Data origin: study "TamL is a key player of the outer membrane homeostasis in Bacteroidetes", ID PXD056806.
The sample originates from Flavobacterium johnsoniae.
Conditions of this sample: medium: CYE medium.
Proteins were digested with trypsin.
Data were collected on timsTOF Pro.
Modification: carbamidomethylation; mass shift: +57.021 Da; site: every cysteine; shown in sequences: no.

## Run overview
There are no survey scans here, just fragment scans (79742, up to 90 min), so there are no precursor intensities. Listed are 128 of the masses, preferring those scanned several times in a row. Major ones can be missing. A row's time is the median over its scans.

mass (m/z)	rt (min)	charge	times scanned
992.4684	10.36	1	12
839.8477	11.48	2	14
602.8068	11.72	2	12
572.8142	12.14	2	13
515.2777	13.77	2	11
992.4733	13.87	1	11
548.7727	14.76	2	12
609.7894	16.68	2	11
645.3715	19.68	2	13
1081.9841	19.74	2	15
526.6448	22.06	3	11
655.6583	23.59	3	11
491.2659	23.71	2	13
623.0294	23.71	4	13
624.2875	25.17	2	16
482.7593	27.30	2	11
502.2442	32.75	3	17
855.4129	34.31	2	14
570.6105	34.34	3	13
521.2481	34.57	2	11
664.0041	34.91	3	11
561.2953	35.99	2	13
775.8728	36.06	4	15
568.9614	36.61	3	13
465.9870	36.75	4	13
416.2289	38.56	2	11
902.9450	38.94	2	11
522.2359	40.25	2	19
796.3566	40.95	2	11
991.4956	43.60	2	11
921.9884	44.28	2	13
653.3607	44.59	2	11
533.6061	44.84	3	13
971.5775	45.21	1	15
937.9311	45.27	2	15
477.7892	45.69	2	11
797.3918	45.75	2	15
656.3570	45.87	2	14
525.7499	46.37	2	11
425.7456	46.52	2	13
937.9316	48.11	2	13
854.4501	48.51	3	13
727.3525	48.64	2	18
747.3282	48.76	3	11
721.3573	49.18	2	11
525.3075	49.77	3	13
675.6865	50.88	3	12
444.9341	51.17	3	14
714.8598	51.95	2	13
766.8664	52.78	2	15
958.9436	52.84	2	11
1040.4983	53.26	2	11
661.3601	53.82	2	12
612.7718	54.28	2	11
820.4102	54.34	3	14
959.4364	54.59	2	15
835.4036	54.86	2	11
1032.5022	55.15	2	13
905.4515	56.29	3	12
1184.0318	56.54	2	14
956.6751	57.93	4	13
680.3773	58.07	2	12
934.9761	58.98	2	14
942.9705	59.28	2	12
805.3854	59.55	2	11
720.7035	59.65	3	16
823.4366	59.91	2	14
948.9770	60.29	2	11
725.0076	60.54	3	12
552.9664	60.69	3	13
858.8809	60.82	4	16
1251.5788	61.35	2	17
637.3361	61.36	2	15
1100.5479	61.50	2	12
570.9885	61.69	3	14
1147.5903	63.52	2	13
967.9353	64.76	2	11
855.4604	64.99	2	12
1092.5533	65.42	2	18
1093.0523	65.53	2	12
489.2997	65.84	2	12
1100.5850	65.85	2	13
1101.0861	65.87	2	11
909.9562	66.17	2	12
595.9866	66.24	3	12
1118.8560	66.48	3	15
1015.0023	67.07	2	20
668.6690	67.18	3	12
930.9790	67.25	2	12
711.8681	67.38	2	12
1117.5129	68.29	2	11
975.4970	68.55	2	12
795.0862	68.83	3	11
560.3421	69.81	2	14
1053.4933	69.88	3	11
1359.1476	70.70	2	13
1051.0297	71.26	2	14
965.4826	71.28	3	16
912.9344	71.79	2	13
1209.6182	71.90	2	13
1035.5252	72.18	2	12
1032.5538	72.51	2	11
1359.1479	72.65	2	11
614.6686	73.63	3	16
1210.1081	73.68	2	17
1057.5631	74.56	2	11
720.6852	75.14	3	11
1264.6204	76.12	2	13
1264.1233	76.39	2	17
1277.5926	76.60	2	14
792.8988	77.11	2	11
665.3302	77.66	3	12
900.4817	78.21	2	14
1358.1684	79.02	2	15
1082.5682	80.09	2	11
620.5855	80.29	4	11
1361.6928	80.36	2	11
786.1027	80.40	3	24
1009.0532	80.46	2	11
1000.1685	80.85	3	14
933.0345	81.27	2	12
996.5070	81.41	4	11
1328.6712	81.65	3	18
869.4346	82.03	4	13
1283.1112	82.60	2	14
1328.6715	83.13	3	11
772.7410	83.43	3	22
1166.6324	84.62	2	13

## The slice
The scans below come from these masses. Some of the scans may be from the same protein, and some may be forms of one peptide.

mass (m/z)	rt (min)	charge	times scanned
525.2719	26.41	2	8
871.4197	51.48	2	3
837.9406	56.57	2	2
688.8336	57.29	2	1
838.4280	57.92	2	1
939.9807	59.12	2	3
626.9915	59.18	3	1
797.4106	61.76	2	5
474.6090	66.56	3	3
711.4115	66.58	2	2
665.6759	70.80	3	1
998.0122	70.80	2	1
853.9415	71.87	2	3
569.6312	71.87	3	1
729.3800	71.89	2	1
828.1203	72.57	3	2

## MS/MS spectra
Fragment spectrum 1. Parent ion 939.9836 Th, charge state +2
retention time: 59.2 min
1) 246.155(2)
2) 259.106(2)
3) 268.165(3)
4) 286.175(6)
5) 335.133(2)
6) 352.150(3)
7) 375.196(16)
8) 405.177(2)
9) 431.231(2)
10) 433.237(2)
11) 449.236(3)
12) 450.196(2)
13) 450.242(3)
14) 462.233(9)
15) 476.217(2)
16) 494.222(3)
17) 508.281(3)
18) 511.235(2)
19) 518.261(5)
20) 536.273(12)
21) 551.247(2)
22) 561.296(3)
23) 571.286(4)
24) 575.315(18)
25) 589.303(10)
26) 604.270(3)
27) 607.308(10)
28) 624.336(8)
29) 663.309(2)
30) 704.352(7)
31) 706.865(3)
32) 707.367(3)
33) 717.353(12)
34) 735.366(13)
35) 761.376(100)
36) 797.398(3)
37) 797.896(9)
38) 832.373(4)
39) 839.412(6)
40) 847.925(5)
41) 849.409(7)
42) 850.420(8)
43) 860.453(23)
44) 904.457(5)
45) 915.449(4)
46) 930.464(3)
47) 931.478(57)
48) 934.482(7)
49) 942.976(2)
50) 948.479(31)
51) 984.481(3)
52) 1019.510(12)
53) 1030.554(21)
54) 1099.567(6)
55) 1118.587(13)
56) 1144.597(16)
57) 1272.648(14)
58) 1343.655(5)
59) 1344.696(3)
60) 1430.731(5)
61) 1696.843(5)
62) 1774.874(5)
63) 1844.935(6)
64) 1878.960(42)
Interpretation: AITYSAQNVAVGELSEAR (almost certain)
Source protein: SusC-like TonB-dependent receptor (Fjoh_2043, A5FI95)
Annotated peaks: 246.155 y2; 268.165 b3-H2O; 286.175 b3; 352.150 int(TYS); 375.196 y3; 431.231 b4-H2O; 449.236 b4; 450.196 int(YSAQ); 462.233 y4; 518.261 b5-H2O; 536.273 b5; 575.315 y5; 589.303 b6-H2O; 607.308 b6; 704.352 y6; 706.865 y14-H2O^2+; 707.367 a7; 717.353 b7-H2O; 735.366 b7; 761.376 y7; 797.398 y15^2+; 832.373 b8-NH3; 839.412 y16-NH3^2+; 847.925 y16^2+; 849.409 b8; 860.453 y8; 904.457 y17^2+; 930.464 b9-H2O; 931.478 y9; 948.479 b9; 1019.510 b10; 1030.554 y10; 1118.587 b11; 1144.597 y11; 1272.648 y12; 1430.731 y14; 1878.960 prec

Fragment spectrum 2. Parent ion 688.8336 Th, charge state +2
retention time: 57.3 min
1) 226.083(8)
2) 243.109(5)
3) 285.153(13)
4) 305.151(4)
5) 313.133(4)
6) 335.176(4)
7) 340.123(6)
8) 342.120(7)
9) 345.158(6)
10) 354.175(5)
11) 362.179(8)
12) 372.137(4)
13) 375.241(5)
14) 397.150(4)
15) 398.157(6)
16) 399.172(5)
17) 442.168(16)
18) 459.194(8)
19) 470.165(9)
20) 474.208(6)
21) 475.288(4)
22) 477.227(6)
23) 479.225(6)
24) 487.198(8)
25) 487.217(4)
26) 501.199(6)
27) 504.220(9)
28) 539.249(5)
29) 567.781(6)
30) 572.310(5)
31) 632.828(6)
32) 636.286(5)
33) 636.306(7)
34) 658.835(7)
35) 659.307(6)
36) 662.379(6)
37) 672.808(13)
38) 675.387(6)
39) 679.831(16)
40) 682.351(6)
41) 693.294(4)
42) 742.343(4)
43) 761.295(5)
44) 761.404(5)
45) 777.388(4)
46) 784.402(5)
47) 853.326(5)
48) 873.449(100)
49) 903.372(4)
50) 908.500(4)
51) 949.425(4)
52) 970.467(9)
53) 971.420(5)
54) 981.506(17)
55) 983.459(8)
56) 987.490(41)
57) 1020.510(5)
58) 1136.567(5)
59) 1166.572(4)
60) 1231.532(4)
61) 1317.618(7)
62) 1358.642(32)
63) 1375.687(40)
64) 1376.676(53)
Interpretation: AGNFNPDWTGGLK (highly likely)
Source protein: SusC-like TonB-dependent receptor (Fjoh_2043, A5FI95)
Annotated peaks: 226.083 b3-NH3; 243.109 b3; 345.158 int(WTG); 475.288 y5; 487.198 b5-NH3; 504.220 b5; 567.781 y10^2+; 679.831 prec-H2O^2+; 873.449 y8; 970.467 y9-NH3; 987.490 y9

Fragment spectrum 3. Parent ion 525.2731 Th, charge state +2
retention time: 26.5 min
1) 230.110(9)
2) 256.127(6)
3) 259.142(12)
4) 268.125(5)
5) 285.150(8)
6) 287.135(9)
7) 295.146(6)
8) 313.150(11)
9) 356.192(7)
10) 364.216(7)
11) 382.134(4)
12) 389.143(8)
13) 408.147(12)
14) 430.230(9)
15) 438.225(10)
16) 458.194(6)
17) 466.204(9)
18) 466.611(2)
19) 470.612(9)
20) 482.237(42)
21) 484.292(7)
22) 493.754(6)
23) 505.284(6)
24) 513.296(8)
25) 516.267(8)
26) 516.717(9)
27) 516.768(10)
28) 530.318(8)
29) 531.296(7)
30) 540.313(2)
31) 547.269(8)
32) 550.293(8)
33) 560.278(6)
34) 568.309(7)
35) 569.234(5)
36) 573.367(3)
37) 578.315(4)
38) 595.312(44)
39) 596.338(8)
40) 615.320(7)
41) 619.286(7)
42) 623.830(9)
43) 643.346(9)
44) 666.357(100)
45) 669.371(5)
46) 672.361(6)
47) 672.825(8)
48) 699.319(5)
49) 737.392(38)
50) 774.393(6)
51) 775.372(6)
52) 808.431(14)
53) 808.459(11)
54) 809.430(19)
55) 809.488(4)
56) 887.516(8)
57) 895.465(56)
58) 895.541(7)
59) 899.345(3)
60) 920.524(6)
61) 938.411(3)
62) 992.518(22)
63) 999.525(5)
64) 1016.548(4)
Interpretation: GPSAAALYGSR (almost certain)
Source protein: SusC-like TonB-dependent receptor (Fjoh_2043, A5FI95)
Annotated peaks: 256.127 int(PSA); 313.150 b4; 482.237 y4; 516.267 prec-H2O^2+; 516.768 prec-NH3^2+; 540.313 a7; 550.293 b7-H2O; 568.309 b7; 595.312 y5; 666.357 y6; 737.392 y7; 808.431 y8; 895.465 y9; 992.518 y10

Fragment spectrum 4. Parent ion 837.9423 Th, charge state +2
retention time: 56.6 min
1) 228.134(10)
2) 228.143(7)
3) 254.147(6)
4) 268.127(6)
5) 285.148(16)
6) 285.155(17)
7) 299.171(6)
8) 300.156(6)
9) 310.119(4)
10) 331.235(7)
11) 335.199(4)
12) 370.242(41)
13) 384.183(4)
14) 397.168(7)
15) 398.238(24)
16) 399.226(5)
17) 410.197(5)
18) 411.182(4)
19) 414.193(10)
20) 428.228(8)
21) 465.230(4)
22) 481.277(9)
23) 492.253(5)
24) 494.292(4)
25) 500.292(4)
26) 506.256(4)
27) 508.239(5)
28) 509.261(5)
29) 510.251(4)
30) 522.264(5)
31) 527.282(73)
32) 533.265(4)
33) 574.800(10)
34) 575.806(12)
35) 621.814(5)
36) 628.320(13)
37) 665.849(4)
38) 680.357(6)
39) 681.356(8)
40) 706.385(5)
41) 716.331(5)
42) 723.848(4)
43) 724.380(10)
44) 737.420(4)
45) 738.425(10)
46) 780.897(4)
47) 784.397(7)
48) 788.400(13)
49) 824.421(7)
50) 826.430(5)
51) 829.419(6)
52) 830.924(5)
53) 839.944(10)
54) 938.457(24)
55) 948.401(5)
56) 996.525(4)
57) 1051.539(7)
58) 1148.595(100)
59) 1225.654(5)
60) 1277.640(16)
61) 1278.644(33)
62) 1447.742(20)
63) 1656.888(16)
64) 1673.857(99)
Interpretation: VQGIEPINGSDAYAIK (almost certain)
Source protein: Peptidase subfamily M16B-like protein (Fjoh_1543, A5FJP3)
Annotated peaks: 228.134 b2; 268.127 b3-NH3; 285.155 b3; 299.171 int(QGI); 300.156 int(GIE); 331.235 y3; 370.242 a4; 398.238 b4; 494.292 y4; 510.251 b5-NH3; 527.282 b5; 574.800 y11^2+; 680.357 y6; 724.380 y14^2+; 737.420 b7; 788.400 y15^2+; 824.421 y8; 829.419 prec-NH3^2+; 938.457 y9; 1051.539 y10; 1148.595 y11; 1277.640 y12; 1447.742 y14

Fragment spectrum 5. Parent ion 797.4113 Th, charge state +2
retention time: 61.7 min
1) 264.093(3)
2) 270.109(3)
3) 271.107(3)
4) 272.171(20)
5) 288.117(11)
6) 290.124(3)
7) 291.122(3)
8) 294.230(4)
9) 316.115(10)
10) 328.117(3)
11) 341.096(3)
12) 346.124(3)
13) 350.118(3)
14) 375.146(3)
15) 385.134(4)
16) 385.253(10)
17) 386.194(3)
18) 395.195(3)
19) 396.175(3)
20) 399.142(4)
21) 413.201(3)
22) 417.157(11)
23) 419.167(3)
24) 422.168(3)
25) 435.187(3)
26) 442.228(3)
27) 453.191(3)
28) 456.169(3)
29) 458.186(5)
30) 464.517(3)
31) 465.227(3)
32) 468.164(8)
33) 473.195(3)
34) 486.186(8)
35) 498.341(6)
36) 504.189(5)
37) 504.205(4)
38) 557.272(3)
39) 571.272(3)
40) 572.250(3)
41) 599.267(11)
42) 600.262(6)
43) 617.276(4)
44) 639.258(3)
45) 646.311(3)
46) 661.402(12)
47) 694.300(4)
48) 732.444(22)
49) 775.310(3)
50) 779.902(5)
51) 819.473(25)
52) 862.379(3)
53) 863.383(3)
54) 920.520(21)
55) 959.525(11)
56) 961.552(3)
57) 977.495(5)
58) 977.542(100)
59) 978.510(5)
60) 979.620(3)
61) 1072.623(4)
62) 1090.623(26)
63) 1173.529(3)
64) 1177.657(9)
Interpretation: TGEESIGTSAYLLPR (almost certain)
Source protein: SusC-like TonB-dependent receptor (Fjoh_2043, A5FI95)
Annotated peaks: 270.109 b3-H2O; 272.171 y2; 288.117 b3; 316.115 int(GEE); 346.124 int(EES); 385.253 y3; 417.157 b4; 486.186 b5-H2O; 498.341 y4; 504.189 b5; 599.267 b6-H2O; 617.276 b6; 661.402 y5; 732.444 y6; 819.473 y7; 862.379 b9; 920.520 y8; 959.525 y9-H2O; 977.542 y9; 1072.623 y10-H2O; 1090.623 y10; 1177.657 y11

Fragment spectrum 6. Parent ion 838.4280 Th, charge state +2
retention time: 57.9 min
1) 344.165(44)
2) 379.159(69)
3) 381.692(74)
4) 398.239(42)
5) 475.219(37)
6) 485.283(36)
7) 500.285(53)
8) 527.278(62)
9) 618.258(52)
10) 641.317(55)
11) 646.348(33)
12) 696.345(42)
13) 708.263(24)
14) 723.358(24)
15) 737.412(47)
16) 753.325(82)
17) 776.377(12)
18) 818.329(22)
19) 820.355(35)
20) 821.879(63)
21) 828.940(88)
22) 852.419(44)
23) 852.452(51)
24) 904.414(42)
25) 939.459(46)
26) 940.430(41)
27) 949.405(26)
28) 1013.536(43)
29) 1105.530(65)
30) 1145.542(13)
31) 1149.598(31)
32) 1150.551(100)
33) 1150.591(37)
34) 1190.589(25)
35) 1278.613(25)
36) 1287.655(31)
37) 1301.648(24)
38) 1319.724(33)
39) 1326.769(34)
Interpretation: unassigned

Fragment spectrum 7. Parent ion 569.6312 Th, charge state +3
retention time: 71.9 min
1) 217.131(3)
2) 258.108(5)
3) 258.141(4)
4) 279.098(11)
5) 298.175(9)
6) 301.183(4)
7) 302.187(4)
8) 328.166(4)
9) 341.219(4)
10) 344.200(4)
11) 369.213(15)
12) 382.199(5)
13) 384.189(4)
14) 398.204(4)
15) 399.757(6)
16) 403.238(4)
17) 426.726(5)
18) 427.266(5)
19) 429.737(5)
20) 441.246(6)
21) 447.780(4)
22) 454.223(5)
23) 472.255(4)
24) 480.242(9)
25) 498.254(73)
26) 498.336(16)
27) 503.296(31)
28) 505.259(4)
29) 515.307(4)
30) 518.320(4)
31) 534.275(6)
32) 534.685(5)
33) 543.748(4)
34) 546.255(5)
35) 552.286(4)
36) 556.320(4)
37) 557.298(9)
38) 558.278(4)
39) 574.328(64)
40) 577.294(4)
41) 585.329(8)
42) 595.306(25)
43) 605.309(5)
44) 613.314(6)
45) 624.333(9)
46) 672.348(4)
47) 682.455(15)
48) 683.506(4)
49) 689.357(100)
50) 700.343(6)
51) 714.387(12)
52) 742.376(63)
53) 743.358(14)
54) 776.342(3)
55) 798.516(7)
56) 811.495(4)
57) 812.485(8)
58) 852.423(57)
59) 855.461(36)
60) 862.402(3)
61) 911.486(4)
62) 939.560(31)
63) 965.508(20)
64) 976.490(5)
Interpretation: TPVAEPFIYDATNIR (almost certain)
Source protein: SusC-like TonB-dependent receptor (Fjoh_2043, A5FI95)
Annotated peaks: 279.098 int(YD); 298.175 b3; 341.219 a4; 369.213 b4; 480.242 b5-H2O; 498.254 b5; 503.296 y4; 556.320 y5-H2O; 557.298 y5-NH3; 574.328 y5; 577.294 b6-H2O; 595.306 b6; 605.309 y10^2+; 689.357 y6; 714.387 a7; 742.376 b7; 852.423 y7; 855.461 b8; 965.508 y8

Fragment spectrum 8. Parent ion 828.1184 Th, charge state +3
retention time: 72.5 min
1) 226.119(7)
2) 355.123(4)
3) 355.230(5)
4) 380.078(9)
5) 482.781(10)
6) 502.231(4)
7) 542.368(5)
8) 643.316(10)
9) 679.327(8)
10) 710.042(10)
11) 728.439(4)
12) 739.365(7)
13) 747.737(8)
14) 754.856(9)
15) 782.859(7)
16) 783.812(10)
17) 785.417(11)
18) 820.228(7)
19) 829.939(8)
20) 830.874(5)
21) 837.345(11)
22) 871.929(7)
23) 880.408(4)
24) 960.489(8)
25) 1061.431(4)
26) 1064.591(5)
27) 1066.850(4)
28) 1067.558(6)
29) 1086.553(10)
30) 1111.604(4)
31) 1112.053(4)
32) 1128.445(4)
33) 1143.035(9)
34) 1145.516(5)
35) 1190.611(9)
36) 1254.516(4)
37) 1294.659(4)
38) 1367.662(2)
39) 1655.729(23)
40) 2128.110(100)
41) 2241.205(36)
Interpretation: LQIPIYYFDKYGNPVEKPAVK (about even)
Source protein: Peptidase subfamily M16B-like protein (Fjoh_1543, A5FJP3), if the peptide is right
Annotated peaks: 355.230 b3; 482.781 y9-NH3^2+; 542.368 y5; 710.042 y18^3+; 728.439 b6; 747.737 y19^3+; 2128.110 y18; 2241.205 y19

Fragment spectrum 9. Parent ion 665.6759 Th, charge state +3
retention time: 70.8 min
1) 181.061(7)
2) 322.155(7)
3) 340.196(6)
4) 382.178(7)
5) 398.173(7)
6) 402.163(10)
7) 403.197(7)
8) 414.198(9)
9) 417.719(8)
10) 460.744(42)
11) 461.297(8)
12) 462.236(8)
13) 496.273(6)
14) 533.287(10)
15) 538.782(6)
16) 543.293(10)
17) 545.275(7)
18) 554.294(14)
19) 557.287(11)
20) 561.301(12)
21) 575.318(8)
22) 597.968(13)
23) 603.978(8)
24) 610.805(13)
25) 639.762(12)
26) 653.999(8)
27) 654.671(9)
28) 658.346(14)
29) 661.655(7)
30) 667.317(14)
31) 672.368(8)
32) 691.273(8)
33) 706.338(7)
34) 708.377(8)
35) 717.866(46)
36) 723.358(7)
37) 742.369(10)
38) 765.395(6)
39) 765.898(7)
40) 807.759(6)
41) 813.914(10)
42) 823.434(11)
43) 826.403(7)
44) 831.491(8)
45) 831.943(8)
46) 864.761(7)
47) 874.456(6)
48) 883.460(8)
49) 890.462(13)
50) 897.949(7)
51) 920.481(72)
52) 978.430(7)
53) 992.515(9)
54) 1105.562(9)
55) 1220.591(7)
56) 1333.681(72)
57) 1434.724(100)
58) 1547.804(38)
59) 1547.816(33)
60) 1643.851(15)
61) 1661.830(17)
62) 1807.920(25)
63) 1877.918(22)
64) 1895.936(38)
Interpretation: VSFNLTLDNAPFTEGNKK (almost certain)
Source protein: Peptidase subfamily M16B-like protein (Fjoh_1543, A5FJP3)
Annotated peaks: 402.163 int(TEGN); 414.198 int(LDNA); 460.744 y8^2+; 462.236 int(SFNL); 496.273 y9^2+; 543.293 b5-H2O; 561.301 b5; 575.318 y5; 610.805 y11^2+; 658.346 y6-H2O; 717.866 y13^2+; 765.395 y14-H2O^2+; 765.898 y14-NH3^2+; 823.434 y7; 890.462 b8; 920.481 y8; 1105.562 y10; 1220.591 y11; 1333.681 y12; 1434.724 y13; 1547.804 y14; 1643.851 y15-H2O; 1661.830 y15; 1877.918 y17-H2O; 1895.936 y17

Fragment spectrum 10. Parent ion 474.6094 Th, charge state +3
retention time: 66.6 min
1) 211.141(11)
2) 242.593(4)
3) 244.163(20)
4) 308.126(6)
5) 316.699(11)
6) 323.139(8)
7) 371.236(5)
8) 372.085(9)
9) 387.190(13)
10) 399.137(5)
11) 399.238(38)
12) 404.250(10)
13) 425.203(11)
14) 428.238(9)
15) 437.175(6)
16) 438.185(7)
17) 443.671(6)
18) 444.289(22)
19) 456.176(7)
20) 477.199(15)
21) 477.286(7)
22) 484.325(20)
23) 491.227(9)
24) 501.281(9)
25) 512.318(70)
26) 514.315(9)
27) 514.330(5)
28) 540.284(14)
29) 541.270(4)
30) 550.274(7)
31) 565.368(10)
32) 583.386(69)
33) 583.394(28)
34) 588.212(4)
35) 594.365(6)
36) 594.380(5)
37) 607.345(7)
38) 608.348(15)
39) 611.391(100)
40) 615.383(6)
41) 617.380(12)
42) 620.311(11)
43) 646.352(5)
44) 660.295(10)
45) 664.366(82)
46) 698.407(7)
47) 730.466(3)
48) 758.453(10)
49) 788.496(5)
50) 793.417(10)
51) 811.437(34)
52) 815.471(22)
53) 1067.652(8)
Interpretation: LRELVFGYSLPK (almost certain)
Source protein: SusC-like TonB-dependent receptor (Fjoh_2043, A5FI95)
Annotated peaks: 244.163 y2; 308.126 int(GYS); 371.236 a3; 399.238 b3; 444.289 y4; 484.325 a4; 512.318 b4; 583.394 a5; 594.365 b5-NH3; 607.345 y5; 611.391 b5; 646.352 y6-H2O; 664.366 y6; 758.453 b6; 793.417 y7-H2O; 811.437 y7; 815.471 b7

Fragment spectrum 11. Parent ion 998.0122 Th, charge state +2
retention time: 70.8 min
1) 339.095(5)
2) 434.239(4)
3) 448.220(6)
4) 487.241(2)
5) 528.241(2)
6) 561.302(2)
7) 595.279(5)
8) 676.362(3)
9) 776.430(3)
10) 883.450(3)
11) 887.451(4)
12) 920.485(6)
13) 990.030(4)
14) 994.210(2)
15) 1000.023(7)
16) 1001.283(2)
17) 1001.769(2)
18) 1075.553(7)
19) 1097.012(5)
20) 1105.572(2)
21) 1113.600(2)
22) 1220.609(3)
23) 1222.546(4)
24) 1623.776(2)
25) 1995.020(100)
Same neutral mass as scan 9, in a different charge state and at about the same time. Recurring here: scan 9's b5, y8, y10 and y11.
Interpretation: VSFNLTLDNAPFTEGNKK (highly likely)
Source protein: Peptidase subfamily M16B-like protein (Fjoh_1543, A5FJP3)
Annotated peaks: 448.220 b4; 561.302 b5; 676.362 y6; 920.485 y8; 1075.553 b10; 1105.572 y10; 1220.609 y11; 1995.020 prec

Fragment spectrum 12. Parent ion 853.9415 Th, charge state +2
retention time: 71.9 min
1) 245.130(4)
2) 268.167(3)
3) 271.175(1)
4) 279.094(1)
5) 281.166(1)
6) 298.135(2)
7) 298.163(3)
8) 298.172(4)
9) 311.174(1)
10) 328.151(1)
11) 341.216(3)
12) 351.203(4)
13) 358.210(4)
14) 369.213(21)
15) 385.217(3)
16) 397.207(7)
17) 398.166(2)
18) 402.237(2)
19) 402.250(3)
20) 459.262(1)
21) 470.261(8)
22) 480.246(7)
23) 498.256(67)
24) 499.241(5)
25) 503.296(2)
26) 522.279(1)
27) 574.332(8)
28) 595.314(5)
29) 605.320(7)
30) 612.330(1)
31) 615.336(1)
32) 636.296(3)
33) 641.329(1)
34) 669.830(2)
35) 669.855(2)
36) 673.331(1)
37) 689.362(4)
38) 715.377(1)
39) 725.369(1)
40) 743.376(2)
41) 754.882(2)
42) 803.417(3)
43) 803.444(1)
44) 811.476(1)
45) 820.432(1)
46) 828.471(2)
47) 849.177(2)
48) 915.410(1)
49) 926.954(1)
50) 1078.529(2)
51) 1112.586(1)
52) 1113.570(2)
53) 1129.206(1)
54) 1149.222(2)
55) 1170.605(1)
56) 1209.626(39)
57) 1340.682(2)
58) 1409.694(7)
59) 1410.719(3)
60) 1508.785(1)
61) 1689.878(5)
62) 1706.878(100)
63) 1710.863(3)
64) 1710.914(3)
The same neutral mass as scan 7, in a different charge state and at about the same time. The peaks in common include scan 7's b3, b4, b5, b6, y4, y5, y6 and y10^2+.
Interpretation: TPVAEPFIYDATNIR (almost certain)
Source protein: SusC-like TonB-dependent receptor (Fjoh_2043, A5FI95)
Annotated peaks: 245.130 int(PF); 268.167 int(PVA); 271.175 y2-NH3; 298.172 b3; 341.216 a4; 351.203 b4-H2O; 358.210 int(PFI); 369.213 b4; 385.217 y3-NH3; 397.207 int(PVAE); 402.250 y3; 470.261 a5; 480.246 b5-H2O; 498.256 b5; 503.296 y4; 574.332 y5; 595.314 b6; 605.320 y10^2+; 641.329 int(PVAEPF); 669.830 y11^2+; 689.362 y6; 754.882 y13^2+; 803.417 y14^2+; 1112.586 y9; 1209.626 y10; 1409.694 y12; 1508.785 y13; 1706.878 prec

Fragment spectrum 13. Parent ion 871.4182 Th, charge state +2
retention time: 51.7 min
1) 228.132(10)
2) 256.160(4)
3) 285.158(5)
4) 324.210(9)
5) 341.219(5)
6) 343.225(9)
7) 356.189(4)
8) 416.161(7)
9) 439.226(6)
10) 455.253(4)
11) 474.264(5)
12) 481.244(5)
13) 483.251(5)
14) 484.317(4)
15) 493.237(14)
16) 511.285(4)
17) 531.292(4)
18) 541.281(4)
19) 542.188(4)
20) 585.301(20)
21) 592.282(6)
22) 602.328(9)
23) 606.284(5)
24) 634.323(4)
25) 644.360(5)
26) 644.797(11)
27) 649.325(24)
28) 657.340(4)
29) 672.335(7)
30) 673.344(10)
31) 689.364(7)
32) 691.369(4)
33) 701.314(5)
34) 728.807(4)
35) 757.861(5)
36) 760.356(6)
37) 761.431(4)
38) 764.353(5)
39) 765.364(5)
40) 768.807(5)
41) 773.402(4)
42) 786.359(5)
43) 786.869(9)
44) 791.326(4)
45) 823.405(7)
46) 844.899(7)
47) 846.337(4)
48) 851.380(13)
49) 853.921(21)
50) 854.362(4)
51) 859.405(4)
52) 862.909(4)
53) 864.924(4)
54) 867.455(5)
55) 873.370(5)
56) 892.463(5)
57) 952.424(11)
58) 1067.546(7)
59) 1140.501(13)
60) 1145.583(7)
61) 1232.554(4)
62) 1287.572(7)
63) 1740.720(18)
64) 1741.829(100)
Interpretation: VAGLNFSTTSN[Deamidated]GVGSSSR (almost certain)
Source protein: SusC-like TonB-dependent receptor (Fjoh_2043, A5FI95)
Annotated peaks: 228.132 b3; 341.219 b4; 356.189 int(AGLN); 455.253 b5; 493.237 y5; 585.301 b6-NH3; 602.328 b6; 649.325 y7; 672.335 b7-NH3; 689.364 b7; 701.314 y14^2+; 757.861 y15^2+; 764.353 y8; 786.359 y16^2+; 851.380 y9; 862.909 prec-NH3^2+; 952.424 y10; 1140.501 y12; 1287.572 y13; 1741.829 prec

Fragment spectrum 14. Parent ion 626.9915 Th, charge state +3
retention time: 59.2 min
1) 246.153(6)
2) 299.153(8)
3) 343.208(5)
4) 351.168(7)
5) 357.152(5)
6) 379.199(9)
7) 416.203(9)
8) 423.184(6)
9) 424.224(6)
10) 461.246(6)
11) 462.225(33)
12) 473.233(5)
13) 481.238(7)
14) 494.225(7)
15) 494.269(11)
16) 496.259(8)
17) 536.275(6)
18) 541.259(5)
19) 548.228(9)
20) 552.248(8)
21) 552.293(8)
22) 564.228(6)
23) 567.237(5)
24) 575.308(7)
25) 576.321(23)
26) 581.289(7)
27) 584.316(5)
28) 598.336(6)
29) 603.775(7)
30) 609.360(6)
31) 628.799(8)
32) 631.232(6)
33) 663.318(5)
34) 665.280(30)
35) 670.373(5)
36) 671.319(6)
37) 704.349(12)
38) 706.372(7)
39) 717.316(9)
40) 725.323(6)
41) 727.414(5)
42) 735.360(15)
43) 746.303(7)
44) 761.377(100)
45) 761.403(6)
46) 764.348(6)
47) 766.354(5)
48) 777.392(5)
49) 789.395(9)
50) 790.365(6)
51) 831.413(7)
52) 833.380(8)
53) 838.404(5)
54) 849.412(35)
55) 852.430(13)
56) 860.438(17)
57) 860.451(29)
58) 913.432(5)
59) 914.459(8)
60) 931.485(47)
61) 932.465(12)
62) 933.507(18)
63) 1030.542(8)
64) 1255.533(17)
The same neutral mass as scan 1, at another charge and at about the same time. Recurring here: scan 1's y2, y4, y5, y6, y7, y8, y9 and y10.
Interpretation: AITYSAQNVAVGELSEAR (almost certain)
Source protein: SusC-like TonB-dependent receptor (Fjoh_2043, A5FI95)
Annotated peaks: 246.153 y2; 423.184 int(TYSA); 462.225 y4; 536.275 b5; 575.308 y5; 704.349 y6; 735.360 b7; 761.377 y7; 849.412 b8; 860.451 y8; 914.459 y9-NH3; 931.485 y9; 1030.542 y10

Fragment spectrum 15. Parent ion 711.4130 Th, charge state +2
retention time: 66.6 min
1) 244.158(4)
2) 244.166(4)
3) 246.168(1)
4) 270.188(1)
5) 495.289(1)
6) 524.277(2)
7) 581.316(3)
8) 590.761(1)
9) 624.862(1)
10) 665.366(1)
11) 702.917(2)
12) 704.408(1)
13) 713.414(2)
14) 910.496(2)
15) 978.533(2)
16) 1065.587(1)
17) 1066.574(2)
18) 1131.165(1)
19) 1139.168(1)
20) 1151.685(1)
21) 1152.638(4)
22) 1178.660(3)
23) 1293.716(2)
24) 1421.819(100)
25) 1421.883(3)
Interpretation: LRELVFGYSLPK (highly likely)
Source protein: SusC-like TonB-dependent receptor (Fjoh_2043, A5FI95)
Annotated peaks: 244.166 y2; 270.188 b2; 495.289 b4-NH3; 524.277 b9-H2O^2+; 581.316 b10-NH3^2+; 910.496 y8; 978.533 b8; 1065.587 b9; 1152.638 y10; 1178.660 b10; 1421.819 prec

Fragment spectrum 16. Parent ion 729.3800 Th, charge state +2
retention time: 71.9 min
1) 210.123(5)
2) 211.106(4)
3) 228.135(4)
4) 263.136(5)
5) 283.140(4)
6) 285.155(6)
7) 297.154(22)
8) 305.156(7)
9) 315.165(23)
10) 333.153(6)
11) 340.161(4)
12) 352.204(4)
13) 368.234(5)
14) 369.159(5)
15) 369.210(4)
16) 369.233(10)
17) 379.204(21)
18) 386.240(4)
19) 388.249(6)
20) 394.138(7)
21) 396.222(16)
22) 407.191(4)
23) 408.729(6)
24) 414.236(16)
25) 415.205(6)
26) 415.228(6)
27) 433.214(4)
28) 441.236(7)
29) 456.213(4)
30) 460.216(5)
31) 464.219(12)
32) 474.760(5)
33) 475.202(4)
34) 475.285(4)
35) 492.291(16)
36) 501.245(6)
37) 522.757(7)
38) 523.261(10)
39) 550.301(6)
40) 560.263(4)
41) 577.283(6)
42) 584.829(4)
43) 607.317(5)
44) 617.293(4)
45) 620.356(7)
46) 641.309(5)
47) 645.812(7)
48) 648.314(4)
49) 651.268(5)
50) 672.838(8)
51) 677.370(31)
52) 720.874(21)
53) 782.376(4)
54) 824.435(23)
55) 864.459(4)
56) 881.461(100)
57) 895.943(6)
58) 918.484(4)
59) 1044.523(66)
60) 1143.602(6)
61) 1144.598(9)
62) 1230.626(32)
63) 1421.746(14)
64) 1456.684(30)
Interpretation: INSVYGFGQIGFR (almost certain)
Source protein: SusC-like TonB-dependent receptor (Fjoh_2043, A5FI95)
Annotated peaks: 210.123 b2-H2O; 211.106 b2-NH3; 228.135 b2; 263.136 int(VY); 297.154 b3-H2O; 305.156 y2-NH3; 315.165 b3; 333.153 int(FGQ); 379.204 y3; 386.240 a4; 396.222 b4-H2O; 407.191 int(SVYG); 414.236 b4; 441.236 y8^2+; 492.291 y4; 522.757 y9^2+; 523.261 y9^2+ iso1; 560.263 b5-NH3; 617.293 b6-NH3; 620.356 y5; 672.838 y12^2+; 677.370 y6; 720.874 prec-NH3^2+; 824.435 y7; 881.461 y8; 1044.523 y9; 1143.602 y10; 1230.626 y11

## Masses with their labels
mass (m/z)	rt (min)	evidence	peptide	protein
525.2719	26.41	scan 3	GPSAAALYGSR	SusC-like TonB-dependent receptor (A5FI95)
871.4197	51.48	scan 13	VAGLNFSTTSN[Deamidated]GVGSSSR	SusC-like TonB-dependent receptor (A5FI95)
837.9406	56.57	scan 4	VQGIEPINGSDAYAIK	Peptidase subfamily M16B-like protein (A5FJP3)
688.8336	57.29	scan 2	AGNFNPDWTGGLK	SusC-like TonB-dependent receptor (A5FI95)
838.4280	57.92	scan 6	unassigned	-
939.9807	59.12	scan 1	AITYSAQNVAVGELSEAR	SusC-like TonB-dependent receptor (A5FI95)
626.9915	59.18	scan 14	AITYSAQNVAVGELSEAR	SusC-like TonB-dependent receptor (A5FI95)
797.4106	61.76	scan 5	TGEESIGTSAYLLPR	SusC-like TonB-dependent receptor (A5FI95)
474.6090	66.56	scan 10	LRELVFGYSLPK	SusC-like TonB-dependent receptor (A5FI95)
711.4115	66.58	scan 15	LRELVFGYSLPK	SusC-like TonB-dependent receptor (A5FI95)
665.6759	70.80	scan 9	VSFNLTLDNAPFTEGNKK	Peptidase subfamily M16B-like protein (A5FJP3)
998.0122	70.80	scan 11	VSFNLTLDNAPFTEGNKK	Peptidase subfamily M16B-like protein (A5FJP3)
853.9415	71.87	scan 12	TPVAEPFIYDATNIR	SusC-like TonB-dependent receptor (A5FI95)
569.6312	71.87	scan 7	TPVAEPFIYDATNIR	SusC-like TonB-dependent receptor (A5FI95)
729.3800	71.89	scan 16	INSVYGFGQIGFR	SusC-like TonB-dependent receptor (A5FI95)
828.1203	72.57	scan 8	LQIPIYYFDKYGNPVEKPAVK (uncertain)	Peptidase subfamily M16B-like protein (A5FJP3), if the peptide is right

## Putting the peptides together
- Scans 1, 2, 3, 5, 7, 10, 12, 13, 14, 15 and 16: 8 peptides of SusC-like TonB-dependent receptor (Fjoh_2043, A5FI95). These scans cover residues 119-136, 148-165, 227-237, 408-422, 594-606, 847-859 and 939-965 of its 1028 residues.
- Scans 4, 9 and 11: 2 peptides of Peptidase subfamily M16B-like protein (Fjoh_1543, A5FJP3). These scans cover residues 60-77 and 590-605 of its 682 residues. Scan 8 may belong here too.